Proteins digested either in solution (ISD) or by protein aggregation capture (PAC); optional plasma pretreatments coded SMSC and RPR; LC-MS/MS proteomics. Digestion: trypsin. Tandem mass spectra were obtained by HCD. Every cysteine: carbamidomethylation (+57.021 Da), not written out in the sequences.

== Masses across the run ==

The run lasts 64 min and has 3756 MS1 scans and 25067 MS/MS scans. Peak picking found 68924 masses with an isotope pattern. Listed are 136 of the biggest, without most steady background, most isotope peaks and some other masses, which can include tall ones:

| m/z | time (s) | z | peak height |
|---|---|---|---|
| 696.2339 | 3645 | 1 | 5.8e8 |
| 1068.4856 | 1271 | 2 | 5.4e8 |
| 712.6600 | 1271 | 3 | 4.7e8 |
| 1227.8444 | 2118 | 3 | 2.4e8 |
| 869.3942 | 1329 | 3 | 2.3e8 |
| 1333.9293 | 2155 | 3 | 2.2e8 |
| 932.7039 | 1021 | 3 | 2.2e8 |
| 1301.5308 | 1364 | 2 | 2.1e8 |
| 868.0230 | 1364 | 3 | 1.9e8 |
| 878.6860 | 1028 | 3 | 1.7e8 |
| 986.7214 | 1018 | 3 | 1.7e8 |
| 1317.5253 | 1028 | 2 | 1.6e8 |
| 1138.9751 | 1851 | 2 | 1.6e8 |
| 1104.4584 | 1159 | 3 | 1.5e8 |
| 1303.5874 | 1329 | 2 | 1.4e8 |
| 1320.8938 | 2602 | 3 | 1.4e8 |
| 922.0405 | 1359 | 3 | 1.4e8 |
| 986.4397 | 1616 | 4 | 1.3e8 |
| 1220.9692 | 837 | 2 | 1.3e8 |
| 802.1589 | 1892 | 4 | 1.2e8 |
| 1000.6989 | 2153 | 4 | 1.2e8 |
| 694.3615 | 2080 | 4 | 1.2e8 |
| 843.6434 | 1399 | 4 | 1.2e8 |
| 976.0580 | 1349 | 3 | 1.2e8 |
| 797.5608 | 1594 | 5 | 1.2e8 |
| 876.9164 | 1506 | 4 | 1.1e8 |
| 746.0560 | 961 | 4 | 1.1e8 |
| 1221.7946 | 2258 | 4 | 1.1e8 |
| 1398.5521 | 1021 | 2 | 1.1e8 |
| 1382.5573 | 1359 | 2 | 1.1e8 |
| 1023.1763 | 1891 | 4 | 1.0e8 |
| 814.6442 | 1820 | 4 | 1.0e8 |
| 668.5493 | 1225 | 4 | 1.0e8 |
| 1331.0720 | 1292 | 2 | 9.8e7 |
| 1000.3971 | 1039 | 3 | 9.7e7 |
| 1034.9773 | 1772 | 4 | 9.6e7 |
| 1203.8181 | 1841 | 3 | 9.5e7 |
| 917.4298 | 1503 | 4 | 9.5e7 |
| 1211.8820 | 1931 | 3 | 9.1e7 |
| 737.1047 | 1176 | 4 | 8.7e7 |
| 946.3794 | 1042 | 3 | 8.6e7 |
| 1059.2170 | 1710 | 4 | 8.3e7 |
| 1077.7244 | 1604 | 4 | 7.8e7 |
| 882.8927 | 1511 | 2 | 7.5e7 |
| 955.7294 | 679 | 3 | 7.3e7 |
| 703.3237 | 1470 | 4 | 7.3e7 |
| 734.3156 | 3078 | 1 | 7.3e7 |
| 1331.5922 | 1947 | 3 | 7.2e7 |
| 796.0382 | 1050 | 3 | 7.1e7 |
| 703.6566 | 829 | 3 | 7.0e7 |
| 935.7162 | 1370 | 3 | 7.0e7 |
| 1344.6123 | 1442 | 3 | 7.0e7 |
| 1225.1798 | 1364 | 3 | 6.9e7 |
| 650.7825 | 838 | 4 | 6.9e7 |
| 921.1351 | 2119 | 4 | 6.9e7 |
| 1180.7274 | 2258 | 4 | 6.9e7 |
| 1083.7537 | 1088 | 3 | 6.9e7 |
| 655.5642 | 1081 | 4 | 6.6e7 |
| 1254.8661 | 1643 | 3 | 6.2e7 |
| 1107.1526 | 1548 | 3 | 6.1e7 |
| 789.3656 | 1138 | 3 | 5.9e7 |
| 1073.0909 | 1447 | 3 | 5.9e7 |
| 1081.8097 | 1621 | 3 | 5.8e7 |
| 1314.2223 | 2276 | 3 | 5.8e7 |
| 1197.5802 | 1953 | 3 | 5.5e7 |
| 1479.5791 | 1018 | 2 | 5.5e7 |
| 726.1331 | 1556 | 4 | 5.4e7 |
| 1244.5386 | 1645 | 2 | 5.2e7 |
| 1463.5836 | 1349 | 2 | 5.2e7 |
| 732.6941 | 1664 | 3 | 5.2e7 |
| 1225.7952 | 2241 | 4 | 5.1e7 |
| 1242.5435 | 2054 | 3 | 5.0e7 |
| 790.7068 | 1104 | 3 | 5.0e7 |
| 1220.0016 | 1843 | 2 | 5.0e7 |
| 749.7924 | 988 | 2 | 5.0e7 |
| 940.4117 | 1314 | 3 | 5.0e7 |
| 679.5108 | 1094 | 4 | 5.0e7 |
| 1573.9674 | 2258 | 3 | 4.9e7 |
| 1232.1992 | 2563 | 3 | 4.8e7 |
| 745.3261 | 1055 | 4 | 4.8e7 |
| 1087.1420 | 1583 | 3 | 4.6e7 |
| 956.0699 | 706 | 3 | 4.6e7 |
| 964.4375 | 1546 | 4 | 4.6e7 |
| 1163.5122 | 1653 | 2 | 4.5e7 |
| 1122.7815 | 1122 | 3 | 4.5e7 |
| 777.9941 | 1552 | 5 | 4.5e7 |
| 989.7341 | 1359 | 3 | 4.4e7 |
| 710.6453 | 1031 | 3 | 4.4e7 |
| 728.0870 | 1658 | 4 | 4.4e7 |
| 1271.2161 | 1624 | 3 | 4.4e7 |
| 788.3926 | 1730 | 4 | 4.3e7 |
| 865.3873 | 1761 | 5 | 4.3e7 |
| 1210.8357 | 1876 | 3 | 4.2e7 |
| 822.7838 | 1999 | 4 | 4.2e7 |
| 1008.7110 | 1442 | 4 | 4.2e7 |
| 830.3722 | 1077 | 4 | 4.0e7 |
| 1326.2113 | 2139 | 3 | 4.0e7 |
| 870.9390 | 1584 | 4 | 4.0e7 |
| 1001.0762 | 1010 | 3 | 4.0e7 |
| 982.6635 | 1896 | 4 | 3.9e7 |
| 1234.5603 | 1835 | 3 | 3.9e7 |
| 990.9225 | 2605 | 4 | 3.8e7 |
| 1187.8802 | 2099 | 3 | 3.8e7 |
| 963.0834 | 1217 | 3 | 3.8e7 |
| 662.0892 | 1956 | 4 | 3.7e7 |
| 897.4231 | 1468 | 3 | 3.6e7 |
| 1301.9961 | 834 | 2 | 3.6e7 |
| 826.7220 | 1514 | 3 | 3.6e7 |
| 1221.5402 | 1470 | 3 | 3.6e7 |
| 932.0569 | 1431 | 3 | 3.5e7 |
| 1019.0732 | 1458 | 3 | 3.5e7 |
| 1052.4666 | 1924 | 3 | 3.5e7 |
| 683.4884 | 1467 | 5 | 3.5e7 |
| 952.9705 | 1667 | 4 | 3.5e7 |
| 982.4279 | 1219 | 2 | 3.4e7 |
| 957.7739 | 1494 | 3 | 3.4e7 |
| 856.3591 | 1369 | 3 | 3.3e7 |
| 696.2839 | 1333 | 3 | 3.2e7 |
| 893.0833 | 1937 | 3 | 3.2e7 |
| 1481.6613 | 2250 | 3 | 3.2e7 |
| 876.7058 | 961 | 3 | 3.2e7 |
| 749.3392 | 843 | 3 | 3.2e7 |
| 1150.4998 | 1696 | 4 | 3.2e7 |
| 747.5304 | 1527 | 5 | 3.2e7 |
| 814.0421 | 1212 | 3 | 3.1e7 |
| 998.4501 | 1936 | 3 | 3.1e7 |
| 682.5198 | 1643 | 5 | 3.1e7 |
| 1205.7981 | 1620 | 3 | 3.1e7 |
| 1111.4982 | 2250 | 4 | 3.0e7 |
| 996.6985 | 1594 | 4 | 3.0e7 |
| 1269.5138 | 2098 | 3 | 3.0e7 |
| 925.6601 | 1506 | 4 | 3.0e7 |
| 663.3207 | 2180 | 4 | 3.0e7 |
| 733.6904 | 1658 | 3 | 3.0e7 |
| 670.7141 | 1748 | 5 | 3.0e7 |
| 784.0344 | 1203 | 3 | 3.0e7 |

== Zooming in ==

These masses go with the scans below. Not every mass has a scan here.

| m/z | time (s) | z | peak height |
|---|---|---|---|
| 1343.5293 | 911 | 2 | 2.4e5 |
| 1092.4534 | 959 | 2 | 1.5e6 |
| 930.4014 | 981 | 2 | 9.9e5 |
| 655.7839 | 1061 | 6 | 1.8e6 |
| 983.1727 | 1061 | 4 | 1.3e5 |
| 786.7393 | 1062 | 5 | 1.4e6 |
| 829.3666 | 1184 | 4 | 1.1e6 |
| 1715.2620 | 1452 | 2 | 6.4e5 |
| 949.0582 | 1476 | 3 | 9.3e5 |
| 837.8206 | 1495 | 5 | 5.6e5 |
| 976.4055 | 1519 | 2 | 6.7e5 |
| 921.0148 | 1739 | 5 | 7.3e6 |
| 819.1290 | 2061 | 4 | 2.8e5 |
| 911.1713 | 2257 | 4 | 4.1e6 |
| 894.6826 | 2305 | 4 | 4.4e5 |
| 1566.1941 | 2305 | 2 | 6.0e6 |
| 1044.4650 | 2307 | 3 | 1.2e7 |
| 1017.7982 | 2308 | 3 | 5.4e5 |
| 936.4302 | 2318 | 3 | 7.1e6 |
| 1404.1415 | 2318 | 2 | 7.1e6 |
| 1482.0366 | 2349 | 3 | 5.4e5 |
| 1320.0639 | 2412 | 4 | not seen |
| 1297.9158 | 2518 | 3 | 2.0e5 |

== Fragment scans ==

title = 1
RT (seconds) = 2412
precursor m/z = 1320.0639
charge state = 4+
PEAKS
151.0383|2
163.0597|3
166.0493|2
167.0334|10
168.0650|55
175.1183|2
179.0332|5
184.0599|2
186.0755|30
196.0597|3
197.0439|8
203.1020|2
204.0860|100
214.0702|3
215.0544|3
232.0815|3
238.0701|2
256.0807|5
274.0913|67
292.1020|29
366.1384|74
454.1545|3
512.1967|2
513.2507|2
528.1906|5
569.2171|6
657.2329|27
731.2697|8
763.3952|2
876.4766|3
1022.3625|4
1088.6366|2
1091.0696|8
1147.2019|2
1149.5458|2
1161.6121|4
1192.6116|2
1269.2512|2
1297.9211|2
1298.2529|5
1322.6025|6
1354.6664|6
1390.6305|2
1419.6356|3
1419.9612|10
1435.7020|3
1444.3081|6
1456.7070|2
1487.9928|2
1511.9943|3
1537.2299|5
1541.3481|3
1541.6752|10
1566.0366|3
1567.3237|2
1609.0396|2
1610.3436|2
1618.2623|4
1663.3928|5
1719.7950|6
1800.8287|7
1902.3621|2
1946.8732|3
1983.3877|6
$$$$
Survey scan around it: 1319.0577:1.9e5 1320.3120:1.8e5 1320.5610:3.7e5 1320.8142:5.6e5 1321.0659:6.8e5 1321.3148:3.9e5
Hits: {"NSFN[+3298.1534]ISNLLVLHLSHNR selected as M+1": "90%"}
Annotated peaks:
168.07 oxonium HexNAc-2H2O
175.12 y1
186.08 oxonium HexNAc-H2O
204.09 oxonium HexNAc
274.09 oxonium NeuAc-H2O
292.10 oxonium NeuAc
366.14 oxonium HexHexNAc
512.20 oxonium HexHexNAcFuc
513.25 y4
528.19 oxonium Hex2HexNAc
657.23 oxonium HexHexNAcNeuAc
763.40 y6
876.48 y7
1088.64 y9
1091.07 Y1²⁺
1192.61 Y2²⁺
1354.67 Y4²⁺

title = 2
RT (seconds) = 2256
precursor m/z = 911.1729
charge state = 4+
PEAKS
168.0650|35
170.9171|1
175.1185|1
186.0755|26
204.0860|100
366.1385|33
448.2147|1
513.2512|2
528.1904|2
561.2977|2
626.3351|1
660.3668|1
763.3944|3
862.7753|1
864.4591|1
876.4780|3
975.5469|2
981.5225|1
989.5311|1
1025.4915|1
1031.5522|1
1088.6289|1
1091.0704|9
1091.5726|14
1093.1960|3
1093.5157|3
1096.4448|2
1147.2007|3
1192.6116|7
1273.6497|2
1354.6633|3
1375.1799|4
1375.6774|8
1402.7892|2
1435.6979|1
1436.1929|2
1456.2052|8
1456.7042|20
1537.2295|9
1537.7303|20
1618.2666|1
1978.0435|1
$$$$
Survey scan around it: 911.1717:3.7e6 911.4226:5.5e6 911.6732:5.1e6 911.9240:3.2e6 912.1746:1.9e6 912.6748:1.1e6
Hits: {"NSFN[+1663.6082]ISNLLVLHLSHNR": "90%"}
Annotated peaks:
168.07 oxonium HexNAc-2H2O
175.12 y1
186.08 oxonium HexNAc-H2O
204.09 oxonium HexNAc
366.14 oxonium HexHexNAc
513.25 y4
528.19 oxonium Hex2HexNAc
626.34 y5
763.39 y6
876.48 y7
975.55 y8
989.53 Y0²⁺
1088.63 y9
1091.07 Y1²⁺
1091.57 Y1²⁺ iso1
1192.61 Y2²⁺
1354.66 Y4²⁺
1402.79 y12
1435.70 Y5²⁺
1436.19 Y5²⁺ iso1
1978.04 Y0

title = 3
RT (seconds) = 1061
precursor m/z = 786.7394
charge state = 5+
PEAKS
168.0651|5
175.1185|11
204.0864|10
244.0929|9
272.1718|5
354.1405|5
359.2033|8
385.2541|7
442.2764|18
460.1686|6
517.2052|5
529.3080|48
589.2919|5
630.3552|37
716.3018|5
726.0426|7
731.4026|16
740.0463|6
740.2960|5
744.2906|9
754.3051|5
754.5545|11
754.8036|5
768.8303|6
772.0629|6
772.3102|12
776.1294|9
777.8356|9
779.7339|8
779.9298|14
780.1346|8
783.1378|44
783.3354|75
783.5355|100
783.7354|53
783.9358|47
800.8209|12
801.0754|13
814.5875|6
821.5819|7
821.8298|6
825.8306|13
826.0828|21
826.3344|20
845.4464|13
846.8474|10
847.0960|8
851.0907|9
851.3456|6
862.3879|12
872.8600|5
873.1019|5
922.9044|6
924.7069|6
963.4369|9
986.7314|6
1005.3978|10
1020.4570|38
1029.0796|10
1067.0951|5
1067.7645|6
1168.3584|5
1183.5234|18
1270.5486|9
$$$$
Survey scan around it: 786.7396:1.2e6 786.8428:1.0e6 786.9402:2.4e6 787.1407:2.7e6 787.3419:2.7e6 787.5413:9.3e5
Hits: {"DQDTFHPSGGSHTTHGSESDGHSHGSQEGGANTTSGPIR": "90%"}
Annotated peaks:
175.12 y1
244.09 b2
385.25 y3
442.28 y4
460.17 b4
529.31 y5
630.36 y6
716.30 a6
731.40 y7
744.29 b6
783.14 prec-H2O⁵⁺
783.34 prec-NH3⁵⁺
783.54 prec-NH3⁵⁺ iso1
783.74 prec-NH3⁵⁺ iso2
783.94 prec-NH3⁵⁺ iso3
845.45 y8
1005.40 b30³⁺
1029.08 b31³⁺
1067.10 b32³⁺
Probably mixed in: GGSTSYGTGSETESPR, charge 2, m/z 786.84; its peaks: y2 272.17, y3 359.20, y5 589.29, y8 862.39, y9 963.44, y10 1020.46, y11 1183.52, y12 1270.55

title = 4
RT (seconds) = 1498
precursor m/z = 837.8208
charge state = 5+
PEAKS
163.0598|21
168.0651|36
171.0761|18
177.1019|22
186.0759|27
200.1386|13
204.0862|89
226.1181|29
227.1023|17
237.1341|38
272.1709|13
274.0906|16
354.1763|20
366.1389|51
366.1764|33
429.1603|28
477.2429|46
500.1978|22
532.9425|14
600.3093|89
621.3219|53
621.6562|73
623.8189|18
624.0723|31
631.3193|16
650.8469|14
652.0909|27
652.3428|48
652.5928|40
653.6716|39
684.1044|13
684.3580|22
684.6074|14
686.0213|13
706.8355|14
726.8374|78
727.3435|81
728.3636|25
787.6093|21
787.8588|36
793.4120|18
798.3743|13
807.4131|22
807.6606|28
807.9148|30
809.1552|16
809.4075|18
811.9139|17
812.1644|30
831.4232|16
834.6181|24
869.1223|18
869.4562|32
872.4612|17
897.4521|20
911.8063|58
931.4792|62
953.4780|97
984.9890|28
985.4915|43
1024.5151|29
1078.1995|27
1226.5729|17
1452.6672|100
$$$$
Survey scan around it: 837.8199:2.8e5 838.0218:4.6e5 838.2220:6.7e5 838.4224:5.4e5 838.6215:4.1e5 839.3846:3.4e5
Hits: {"VHEPPREDAAPTKPAPPAPPPPQNLQPESDAPQQPGSSPR": "90%"}
Annotated peaks:
226.12 internal PQ
227.10 internal EP
237.13 b2
272.17 y2
354.18 internal PQQ
366.18 b3
429.16 internal PESD
477.24 y9²⁺
500.20 internal PESDA
532.94 b15³⁺
600.31 y6
621.32 b18³⁺
621.66 b18³⁺ iso1
631.32 internal PPPPQN
653.67 b19³⁺
686.02 b20³⁺
726.84 y14²⁺
727.34 y14²⁺ iso1
728.36 y7
793.41 b23³⁺
831.42 b24³⁺
869.12 b25³⁺
869.46 b25³⁺ iso1
911.81 b26³⁺
931.48 b18²⁺
953.48 y9
1024.52 y10
1078.20 b31³⁺
1226.57 y12
1452.67 y14

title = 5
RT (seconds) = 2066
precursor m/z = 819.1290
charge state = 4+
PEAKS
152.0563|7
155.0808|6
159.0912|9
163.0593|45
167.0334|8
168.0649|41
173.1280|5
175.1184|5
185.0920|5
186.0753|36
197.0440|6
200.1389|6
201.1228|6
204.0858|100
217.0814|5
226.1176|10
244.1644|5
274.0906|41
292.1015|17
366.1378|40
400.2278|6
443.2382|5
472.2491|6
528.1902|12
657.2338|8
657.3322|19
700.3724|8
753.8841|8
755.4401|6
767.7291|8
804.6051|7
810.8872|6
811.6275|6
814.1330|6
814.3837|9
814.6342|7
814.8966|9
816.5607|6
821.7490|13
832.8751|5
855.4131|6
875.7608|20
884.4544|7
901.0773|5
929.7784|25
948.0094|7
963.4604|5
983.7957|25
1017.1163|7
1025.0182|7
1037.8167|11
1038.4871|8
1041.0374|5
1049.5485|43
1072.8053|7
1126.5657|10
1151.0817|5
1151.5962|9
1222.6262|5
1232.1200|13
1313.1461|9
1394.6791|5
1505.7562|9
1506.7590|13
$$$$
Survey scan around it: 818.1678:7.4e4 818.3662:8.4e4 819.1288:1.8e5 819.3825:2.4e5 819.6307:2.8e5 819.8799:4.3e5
Hits: no peptide assigned

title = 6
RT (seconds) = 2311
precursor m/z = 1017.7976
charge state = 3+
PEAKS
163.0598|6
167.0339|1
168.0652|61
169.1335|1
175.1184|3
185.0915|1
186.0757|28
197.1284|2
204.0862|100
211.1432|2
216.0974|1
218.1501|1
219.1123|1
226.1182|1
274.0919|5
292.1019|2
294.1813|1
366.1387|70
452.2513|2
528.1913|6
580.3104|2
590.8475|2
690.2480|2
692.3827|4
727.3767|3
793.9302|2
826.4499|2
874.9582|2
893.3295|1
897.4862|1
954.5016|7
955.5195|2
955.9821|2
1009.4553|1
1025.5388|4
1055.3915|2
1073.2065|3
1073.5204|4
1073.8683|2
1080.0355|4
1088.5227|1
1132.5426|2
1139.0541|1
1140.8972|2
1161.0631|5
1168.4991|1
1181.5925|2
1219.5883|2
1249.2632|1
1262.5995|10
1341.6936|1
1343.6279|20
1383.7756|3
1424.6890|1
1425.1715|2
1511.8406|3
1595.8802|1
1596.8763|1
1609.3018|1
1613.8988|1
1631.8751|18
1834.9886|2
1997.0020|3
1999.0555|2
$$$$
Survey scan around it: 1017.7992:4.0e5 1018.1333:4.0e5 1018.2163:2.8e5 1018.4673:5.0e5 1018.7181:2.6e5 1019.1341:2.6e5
Hits: {"FTPPVVNVTWLR with an N-glycan of about 1623 Da, composition not settled": "90%"}
Annotated peaks:
168.07 oxonium HexNAc-2H2O
169.13 internal PV-CO
175.12 y1
186.08 oxonium HexNAc-H2O
197.13 internal PV
204.09 oxonium HexNAc
294.18 internal PPV
366.14 oxonium HexHexNAc
528.19 oxonium Hex2HexNAc
590.85 y10²⁺
955.52 b9
1080.04 Y4²⁺
1161.06 Y5²⁺
1631.88 Y1
1834.99 Y2
1997.00 Y3

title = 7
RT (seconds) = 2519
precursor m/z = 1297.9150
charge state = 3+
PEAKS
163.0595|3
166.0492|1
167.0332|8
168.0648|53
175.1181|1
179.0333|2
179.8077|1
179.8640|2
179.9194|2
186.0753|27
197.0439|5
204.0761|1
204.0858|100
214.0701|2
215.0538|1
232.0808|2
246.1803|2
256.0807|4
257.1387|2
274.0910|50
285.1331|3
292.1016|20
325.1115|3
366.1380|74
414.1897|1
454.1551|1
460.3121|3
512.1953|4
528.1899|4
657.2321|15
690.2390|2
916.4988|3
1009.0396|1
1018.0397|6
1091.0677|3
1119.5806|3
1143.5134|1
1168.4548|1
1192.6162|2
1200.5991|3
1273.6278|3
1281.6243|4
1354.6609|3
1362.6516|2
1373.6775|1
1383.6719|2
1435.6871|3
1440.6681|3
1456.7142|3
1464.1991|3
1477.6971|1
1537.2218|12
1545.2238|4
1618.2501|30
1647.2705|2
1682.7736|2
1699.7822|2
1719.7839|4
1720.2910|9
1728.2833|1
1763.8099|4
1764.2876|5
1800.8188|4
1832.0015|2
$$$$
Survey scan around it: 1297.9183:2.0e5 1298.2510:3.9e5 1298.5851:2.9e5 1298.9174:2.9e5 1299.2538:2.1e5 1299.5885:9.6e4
Hits: {"HFFN[+2059.7349]VSDELALVTIVK": "90%"}
Annotated peaks:
168.06 oxonium HexNAc-2H2O
186.08 oxonium HexNAc-H2O
204.09 oxonium HexNAc
246.18 y2
257.14 a2
274.09 oxonium NeuAc-H2O
285.13 b2
292.10 oxonium NeuAc
366.14 oxonium HexHexNAc
414.19 b3-H2O
460.31 y4
512.20 oxonium HexHexNAcFuc
528.19 oxonium Hex2HexNAc
657.23 oxonium HexHexNAcNeuAc
916.50 Y0²⁺
1018.04 Y1²⁺
1091.07 Y1+Fuc²⁺
1119.58 Y2²⁺
1143.51 b10-NH3
1192.62 Y2+Fuc²⁺
1200.60 Y3²⁺
1273.63 b11
1281.62 Y4²⁺
1354.66 b12-H2O
1362.65 Y5²⁺
1456.71 b13-NH3
1832.00 Y0

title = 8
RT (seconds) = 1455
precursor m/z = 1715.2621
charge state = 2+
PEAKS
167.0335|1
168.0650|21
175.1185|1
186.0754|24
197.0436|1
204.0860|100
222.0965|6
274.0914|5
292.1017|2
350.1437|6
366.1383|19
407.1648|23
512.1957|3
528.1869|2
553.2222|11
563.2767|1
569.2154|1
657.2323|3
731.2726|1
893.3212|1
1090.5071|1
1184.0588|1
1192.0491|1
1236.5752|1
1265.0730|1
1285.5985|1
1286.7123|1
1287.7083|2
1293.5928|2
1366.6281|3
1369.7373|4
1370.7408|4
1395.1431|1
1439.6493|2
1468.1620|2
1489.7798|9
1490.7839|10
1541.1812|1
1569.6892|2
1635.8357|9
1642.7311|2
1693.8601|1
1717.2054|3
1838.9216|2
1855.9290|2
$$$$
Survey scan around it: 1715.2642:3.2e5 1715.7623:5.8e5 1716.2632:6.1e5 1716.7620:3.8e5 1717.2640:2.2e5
Hits: unknown

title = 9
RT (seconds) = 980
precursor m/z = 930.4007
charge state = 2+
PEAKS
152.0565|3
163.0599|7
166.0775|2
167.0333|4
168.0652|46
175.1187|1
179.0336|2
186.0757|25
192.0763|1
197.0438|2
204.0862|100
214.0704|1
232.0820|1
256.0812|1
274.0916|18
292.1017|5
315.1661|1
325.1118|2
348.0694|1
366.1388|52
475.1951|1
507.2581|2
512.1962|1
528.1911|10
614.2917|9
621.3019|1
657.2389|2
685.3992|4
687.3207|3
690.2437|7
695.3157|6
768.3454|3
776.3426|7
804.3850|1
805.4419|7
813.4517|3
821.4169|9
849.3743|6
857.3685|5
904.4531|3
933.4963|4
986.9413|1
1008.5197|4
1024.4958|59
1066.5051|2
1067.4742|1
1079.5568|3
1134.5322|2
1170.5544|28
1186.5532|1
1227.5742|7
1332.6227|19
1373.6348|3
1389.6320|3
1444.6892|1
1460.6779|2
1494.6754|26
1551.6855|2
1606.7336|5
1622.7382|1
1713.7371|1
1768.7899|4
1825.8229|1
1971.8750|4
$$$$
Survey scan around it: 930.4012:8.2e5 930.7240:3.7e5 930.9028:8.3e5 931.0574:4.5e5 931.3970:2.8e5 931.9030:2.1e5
Hits: {"SLNCTVK with an N-glycan of about 1038 Da, composition not settled": "90%"}
Annotated peaks:
168.07 oxonium HexNAc-2H2O
186.08 oxonium HexNAc-H2O
204.09 oxonium HexNAc
315.17 b3
366.14 oxonium HexHexNAc
475.20 b4
507.26 y4
512.20 oxonium HexHexNAcFuc
528.19 oxonium Hex2HexNAc
614.29 Y2²⁺
621.30 y5
687.32 Y2+Fuc²⁺
695.32 Y3²⁺
776.34 Y4²⁺
821.42 Y0
857.37 Y5²⁺
1024.50 Y1
1170.55 Y1+Fuc
1227.57 Y2
1373.63 Y2+Fuc
1389.63 Y3
1551.69 Y4
1713.74 Y5

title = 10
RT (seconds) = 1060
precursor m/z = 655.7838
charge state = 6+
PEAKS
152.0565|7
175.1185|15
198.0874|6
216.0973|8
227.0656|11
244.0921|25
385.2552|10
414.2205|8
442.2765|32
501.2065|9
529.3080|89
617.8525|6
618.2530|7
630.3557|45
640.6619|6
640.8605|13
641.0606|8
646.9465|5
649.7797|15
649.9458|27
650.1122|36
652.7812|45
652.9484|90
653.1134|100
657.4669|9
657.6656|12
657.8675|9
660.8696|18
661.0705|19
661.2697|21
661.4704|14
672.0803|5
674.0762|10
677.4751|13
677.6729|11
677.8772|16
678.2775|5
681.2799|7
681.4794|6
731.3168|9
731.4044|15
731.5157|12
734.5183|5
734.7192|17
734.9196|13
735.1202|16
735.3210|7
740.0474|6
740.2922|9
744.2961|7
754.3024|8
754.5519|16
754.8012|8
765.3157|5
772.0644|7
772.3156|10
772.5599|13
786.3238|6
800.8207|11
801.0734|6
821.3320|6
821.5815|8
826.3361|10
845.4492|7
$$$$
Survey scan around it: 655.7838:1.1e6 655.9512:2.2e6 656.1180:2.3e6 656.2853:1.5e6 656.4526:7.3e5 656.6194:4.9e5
Same neutral mass as scan 3, at another charge and at about the same time. Recurring here: scan 3's b6, y1, y3, y4, y5, y6, y7 and y8.
Hits: {"DQDTFHPSGGSHTTHGSESDGHSHGSQEGGANTTSGPIR": "60%"}
Annotated peaks:
175.12 y1
216.10 a2
227.07 b2-NH3
244.09 b2
385.26 y3
414.22 y8-H2O²⁺
442.28 y4
501.21 internal DTFH
529.31 y5
630.36 y6
652.78 prec-H2O⁶⁺
652.95 prec-NH3⁶⁺
653.11 prec-NH3⁶⁺ iso1
731.40 y7
744.30 b6
845.45 y8

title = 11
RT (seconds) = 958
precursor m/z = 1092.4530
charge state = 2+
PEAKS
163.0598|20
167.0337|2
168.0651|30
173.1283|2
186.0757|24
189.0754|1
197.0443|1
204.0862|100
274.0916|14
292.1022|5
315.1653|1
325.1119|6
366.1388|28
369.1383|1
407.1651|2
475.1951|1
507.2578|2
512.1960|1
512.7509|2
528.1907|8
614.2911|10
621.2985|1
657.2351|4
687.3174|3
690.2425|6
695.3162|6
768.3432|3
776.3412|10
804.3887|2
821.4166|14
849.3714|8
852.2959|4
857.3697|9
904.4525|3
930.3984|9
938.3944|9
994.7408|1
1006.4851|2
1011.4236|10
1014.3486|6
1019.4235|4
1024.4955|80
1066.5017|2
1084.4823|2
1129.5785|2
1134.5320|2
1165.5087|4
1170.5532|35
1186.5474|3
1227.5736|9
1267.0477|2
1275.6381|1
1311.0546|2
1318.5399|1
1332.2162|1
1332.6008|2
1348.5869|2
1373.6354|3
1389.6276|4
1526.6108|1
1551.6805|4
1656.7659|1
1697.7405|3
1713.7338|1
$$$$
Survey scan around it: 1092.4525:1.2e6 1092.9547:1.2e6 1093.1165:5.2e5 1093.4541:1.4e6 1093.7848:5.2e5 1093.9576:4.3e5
Hits: {"SLNCTVK with an N-glycan of about 1362 Da, composition not settled": "90%"}
Annotated peaks:
168.07 oxonium HexNAc-2H2O
173.13 a2
186.08 oxonium HexNAc-H2O
204.09 oxonium HexNAc
315.17 b3
366.14 oxonium HexHexNAc
475.20 b4
507.26 y4
512.20 oxonium HexHexNAcFuc
512.75 Y1²⁺
528.19 oxonium Hex2HexNAc
614.29 Y2²⁺
621.30 y5
687.32 Y2+Fuc²⁺
695.32 Y3²⁺
776.34 Y4²⁺
821.42 Y0
857.37 Y5²⁺
1024.50 Y1
1170.55 Y1+Fuc
1227.57 Y2
1373.64 Y2+Fuc
1389.63 Y3
1551.68 Y4
1713.73 Y5

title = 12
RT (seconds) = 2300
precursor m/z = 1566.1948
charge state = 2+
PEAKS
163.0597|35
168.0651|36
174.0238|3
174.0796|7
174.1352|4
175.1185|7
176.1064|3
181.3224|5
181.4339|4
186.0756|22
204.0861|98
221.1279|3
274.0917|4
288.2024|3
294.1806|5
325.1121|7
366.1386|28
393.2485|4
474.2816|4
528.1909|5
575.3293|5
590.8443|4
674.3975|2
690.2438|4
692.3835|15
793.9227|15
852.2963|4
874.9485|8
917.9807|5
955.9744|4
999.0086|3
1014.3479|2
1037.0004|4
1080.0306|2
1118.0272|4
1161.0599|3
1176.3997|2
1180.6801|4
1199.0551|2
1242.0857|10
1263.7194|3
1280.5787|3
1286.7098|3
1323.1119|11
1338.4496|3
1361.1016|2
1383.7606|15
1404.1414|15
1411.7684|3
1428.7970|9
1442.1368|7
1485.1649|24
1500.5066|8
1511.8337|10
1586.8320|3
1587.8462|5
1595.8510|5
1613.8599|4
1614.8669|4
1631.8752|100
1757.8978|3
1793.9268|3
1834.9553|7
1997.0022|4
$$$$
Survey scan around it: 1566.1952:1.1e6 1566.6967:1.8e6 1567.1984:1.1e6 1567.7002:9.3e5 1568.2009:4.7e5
Hits: {"FTPPVVNVTWLR plus an N-glycan near 1703 Da; its composition is open": "90%"}
Annotated peaks:
168.07 oxonium HexNAc-2H2O
175.12 y1
186.08 oxonium HexNAc-H2O
204.09 oxonium HexNAc
221.13 a2
288.20 y2
294.18 internal PPV
366.14 oxonium HexHexNAc
393.25 internal PPVV
474.28 y3
528.19 oxonium Hex2HexNAc
575.33 y4
590.84 y10²⁺
674.40 y5
917.98 Y2²⁺
999.01 Y3²⁺
1080.03 Y4²⁺
1161.06 Y5²⁺
1180.68 y10
1263.72 y11-H2O
1428.80 Y0
1631.88 Y1
1834.96 Y2
1997.00 Y3

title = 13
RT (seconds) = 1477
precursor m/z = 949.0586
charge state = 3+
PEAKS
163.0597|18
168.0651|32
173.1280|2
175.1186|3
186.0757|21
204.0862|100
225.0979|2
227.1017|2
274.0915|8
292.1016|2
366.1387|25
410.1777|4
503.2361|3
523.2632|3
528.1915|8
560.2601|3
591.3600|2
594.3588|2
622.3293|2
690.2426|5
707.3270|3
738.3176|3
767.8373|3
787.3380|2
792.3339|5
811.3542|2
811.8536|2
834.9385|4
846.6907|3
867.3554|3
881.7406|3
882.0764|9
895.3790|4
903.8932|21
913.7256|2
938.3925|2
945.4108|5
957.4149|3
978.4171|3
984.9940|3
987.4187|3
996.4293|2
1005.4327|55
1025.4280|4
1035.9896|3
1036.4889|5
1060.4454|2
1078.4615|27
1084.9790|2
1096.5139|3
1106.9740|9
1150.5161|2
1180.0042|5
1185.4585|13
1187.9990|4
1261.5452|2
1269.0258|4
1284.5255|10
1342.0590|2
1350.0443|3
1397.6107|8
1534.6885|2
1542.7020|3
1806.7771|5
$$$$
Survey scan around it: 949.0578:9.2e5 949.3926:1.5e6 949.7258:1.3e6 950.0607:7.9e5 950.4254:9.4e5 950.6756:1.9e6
Hits: {"NASHLVCSACFGPCAR, glycosylated (about 1038 Da of glycan, composition uncertain)": "90%"}
Annotated peaks:
168.07 oxonium HexNAc-2H2O
175.12 y1
186.08 oxonium HexNAc-H2O
204.09 oxonium HexNAc
225.10 internal SH
366.14 oxonium HexHexNAc
410.18 b4
503.24 y4
523.26 b5
528.19 oxonium Hex2HexNAc
560.26 y5
622.33 b6
707.33 y6
738.32 Y2³⁺
767.84 y13²⁺
792.33 Y3³⁺
811.35 y14²⁺
811.85 y14²⁺ iso1
867.36 y7
903.89 Y0²⁺
938.39 y8
1005.43 Y1²⁺
1025.43 y9
1078.46 Y1+Fuc²⁺
1106.97 Y2²⁺
1180.00 Y2+Fuc²⁺
1185.46 y10
1188.00 Y3²⁺
1269.03 Y4²⁺
1284.53 y11
1350.04 Y5²⁺
1397.61 y12
1806.78 Y0

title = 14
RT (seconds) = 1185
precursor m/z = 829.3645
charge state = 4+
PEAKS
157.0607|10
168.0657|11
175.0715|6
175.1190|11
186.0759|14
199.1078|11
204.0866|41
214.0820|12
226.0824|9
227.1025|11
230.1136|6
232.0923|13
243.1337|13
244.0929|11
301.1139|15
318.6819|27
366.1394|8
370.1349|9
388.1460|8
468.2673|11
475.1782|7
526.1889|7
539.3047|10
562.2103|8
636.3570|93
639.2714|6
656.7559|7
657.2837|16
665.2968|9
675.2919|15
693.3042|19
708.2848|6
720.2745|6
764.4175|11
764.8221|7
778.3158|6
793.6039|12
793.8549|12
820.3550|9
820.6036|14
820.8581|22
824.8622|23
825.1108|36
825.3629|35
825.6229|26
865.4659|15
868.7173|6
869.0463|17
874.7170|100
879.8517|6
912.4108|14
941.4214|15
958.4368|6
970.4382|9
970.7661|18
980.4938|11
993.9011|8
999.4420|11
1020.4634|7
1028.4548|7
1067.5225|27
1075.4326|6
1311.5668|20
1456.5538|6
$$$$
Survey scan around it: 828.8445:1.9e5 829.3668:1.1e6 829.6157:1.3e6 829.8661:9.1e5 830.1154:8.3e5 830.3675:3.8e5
Hits: {"SGSSSSSIPESQSNHSN[+0.9840]QSDSGVSDTQPAGHVR": "40%", "SGSSSSSIPESQSN[+0.9840]HSNQSDSGVSDTQPAGHVR": "35%", "SGSSSSSIPESQ[+0.9840]SNHSNQSDSGVSDTQPAGHVR": "5%", "SGSSSSSIPESQSNHSNQ[+0.9840]SDSGVSDTQPAGHVR": "5%"}
The fragments leave the site open.
Annotated peaks for the first candidate:
157.06 internal SS-H2O
175.07 internal SS
175.12 y1
199.11 internal PE-CO
214.08 b3-H2O
227.10 internal PE
230.11 internal TQ
232.09 b3
244.09 internal N[+0.9840]Q
301.11 b4-H2O
318.68 y6²⁺
388.15 b5-H2O
468.27 y4
475.18 b6-H2O
539.30 y5
562.21 b7-H2O
636.36 y6
675.29 b8-H2O
693.30 b8
764.42 y7
824.86 prec-H2O⁴⁺
825.11 prec-NH3⁴⁺
825.36 prec-NH3⁴⁺ iso1
865.47 y8
874.72 y25³⁺
912.41 y26³⁺
941.42 y27³⁺
970.44 y28³⁺
970.77 y28³⁺ iso1
980.49 y9
993.90 b20-H2O²⁺
999.44 y29³⁺
1028.45 y30³⁺
1067.52 y10
1311.57 y25²⁺

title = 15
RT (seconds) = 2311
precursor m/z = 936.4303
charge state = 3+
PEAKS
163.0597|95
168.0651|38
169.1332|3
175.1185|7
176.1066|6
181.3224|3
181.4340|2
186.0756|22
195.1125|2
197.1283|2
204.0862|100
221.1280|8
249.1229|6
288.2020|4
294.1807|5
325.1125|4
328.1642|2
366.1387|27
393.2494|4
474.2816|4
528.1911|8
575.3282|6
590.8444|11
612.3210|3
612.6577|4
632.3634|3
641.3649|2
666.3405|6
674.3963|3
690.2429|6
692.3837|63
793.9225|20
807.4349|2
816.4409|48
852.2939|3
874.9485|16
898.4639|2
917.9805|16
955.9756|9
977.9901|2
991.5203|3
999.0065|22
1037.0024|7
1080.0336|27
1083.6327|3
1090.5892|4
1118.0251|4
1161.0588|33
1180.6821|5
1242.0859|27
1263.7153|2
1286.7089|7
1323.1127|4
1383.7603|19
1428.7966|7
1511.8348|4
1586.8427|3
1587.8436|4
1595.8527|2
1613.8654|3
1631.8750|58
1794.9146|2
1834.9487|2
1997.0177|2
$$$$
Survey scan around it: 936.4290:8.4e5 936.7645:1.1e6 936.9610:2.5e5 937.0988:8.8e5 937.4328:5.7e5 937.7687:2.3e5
Hits: {"FTPPVVN[+1378.4757]VTWLR": "90%"}
Annotated peaks:
168.07 oxonium HexNAc-2H2O
169.13 internal PV-CO
175.12 y1
186.08 oxonium HexNAc-H2O
195.11 internal PP
197.13 internal PV
204.09 oxonium HexNAc
221.13 a2
249.12 b2
288.20 y2
294.18 internal PPV
328.16 b3-H2O
366.14 oxonium HexHexNAc
393.25 internal PPVV
474.28 y3
528.19 oxonium Hex2HexNAc
575.33 y4
590.84 y10²⁺
612.32 Y2³⁺
612.66 Y2³⁺ iso1
632.36 y11-H2O²⁺
641.36 b6
666.34 Y3³⁺
674.40 y5
816.44 Y1²⁺
917.98 Y2²⁺
999.01 Y3²⁺
1080.03 Y4²⁺
1083.63 y9
1161.06 Y5²⁺
1180.68 y10
1263.72 y11-H2O
1428.80 Y0
1631.88 Y1
1834.95 Y2
1997.02 Y3

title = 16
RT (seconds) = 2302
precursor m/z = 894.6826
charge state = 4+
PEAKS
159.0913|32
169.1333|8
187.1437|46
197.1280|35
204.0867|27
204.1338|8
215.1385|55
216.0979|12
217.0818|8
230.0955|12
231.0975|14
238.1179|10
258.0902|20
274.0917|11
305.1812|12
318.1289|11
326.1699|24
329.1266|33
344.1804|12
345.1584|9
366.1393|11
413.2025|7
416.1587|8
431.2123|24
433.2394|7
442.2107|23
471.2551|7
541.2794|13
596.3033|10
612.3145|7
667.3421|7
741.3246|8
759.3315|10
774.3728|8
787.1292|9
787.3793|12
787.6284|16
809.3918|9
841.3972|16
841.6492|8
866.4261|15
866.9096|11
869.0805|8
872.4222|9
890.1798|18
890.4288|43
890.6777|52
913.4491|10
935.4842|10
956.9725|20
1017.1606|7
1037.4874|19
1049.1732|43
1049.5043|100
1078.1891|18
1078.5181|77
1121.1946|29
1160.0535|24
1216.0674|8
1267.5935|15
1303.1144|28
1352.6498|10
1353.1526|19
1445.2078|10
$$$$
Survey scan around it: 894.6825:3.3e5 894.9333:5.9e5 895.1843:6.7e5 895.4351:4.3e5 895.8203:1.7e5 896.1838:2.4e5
Hits: {"LTESPCALVASQYGWSGNMERIMKAQAYQTGK": "99%"}
Annotated peaks:
159.09 immonium W
187.14 a2
197.13 b2-H2O
204.13 y2
215.14 b2
216.10 internal SQ
217.08 internal ES
230.10 internal PC-CO
231.10 internal TE
258.09 internal PC
305.18 y3
318.13 internal TES
326.17 b3-H2O
329.13 internal PCA
344.18 b3
345.16 internal CAL
413.20 b4-H2O
416.16 internal SPCA
431.21 b4
433.24 y4
442.21 internal PCAL
541.28 internal PCALV
596.30 y5
612.31 internal PCALVA
667.34 y6
741.32 b7-H2O
759.33 b7
866.43 y8
869.08 y23³⁺
872.42 b8
890.18 prec-H2O⁴⁺
890.43 prec-NH3⁴⁺
890.68 prec-NH3⁴⁺ iso1
913.45 y16²⁺
956.97 y17²⁺
1049.17 y28³⁺
1049.50 y28³⁺ iso1
1078.19 y29³⁺
1078.52 y19²⁺
1121.19 y30³⁺
1160.05 y20²⁺
1267.59 y22²⁺
1303.11 y23²⁺
1352.65 y24²⁺
1353.15 y24²⁺ iso1

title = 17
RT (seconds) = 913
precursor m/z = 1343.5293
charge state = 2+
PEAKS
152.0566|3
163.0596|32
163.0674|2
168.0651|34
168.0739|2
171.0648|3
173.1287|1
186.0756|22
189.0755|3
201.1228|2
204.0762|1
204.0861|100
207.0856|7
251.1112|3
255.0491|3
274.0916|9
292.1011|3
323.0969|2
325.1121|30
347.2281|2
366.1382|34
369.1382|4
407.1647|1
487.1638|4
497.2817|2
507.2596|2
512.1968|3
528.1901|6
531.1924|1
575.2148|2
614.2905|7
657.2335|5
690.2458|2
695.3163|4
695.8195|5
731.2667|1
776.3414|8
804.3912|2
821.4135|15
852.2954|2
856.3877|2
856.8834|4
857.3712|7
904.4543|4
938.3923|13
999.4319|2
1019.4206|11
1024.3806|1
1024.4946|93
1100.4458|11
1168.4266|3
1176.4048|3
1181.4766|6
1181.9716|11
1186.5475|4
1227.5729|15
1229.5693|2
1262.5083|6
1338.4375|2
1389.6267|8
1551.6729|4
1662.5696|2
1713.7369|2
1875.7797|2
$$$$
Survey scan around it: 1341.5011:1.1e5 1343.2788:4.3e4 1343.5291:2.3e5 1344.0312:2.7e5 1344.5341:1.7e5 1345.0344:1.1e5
Hits: {"SLNCTVK plus an N-glycan near 1865 Da; its composition is open": "90%"}
Annotated peaks:
168.07 oxonium HexNAc-2H2O
173.13 a2
186.08 oxonium HexNAc-H2O
201.12 b2
204.09 oxonium HexNAc
347.23 y3
366.14 oxonium HexHexNAc
507.26 y4
528.19 oxonium Hex2HexNAc
614.29 Y2²⁺
695.32 Y3²⁺
695.82 Y3²⁺ iso1
776.34 Y4²⁺
821.41 Y0
857.37 Y5²⁺
1024.49 Y1
1227.57 Y2
1389.63 Y3
1551.67 Y4
1713.74 Y5

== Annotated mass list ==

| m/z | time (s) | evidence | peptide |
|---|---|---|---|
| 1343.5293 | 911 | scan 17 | SLNCTVK, glycosylated (about 1865 Da of glycan, composition uncertain) |
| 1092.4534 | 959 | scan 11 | SLNCTVK with an N-glycan of about 1362 Da, composition not settled |
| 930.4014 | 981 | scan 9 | SLNCTVK plus an N-glycan near 1038 Da; its composition is open |
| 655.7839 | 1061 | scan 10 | DQDTFHPSGGSHTTHGSESDGHSHGSQEGGANTTSGPIR (uncertain) |
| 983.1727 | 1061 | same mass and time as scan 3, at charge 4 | DQDTFHPSGGSHTTHGSESDGHSHGSQEGGANTTSGPIR |
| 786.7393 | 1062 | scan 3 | DQDTFHPSGGSHTTHGSESDGHSHGSQEGGANTTSGPIR |
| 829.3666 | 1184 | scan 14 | SGSSSSSIPESQSNHSN[+0.9840]QSDSGVSDTQPAGHVR (site uncertain) |
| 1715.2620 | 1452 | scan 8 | unlabelled |
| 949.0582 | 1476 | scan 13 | NASHLVCSACFGPCAR plus an N-glycan near 1038 Da; its composition is open |
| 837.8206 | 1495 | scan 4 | VHEPPREDAAPTKPAPPAPPPPQNLQPESDAPQQPGSSPR |
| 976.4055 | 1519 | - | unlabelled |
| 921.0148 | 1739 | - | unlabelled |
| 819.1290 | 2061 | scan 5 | unlabelled |
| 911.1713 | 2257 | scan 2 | NSFN[+1663.6082]ISNLLVLHLSHNR |
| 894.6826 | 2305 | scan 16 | LTESPCALVASQYGWSGNMERIMKAQAYQTGK |
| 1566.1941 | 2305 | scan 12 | FTPPVVNVTWLR, glycosylated (about 1703 Da of glycan, composition uncertain) |
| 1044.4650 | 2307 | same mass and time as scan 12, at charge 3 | FTPPVVNVTWLR carrying about 1703 Da of N-glycan of unsettled composition |
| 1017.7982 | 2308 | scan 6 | FTPPVVNVTWLR carrying about 1623 Da of N-glycan of unsettled composition |
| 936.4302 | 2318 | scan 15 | FTPPVVN[+1378.4757]VTWLR |
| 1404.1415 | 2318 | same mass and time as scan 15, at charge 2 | FTPPVVN[+1378.4757]VTWLR |
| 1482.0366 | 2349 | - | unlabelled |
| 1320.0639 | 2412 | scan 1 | NSFN[+3298.1534]ISNLLVLHLSHNR selected as M+1 |
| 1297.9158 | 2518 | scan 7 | HFFN[+2059.7349]VSDELALVTIVK |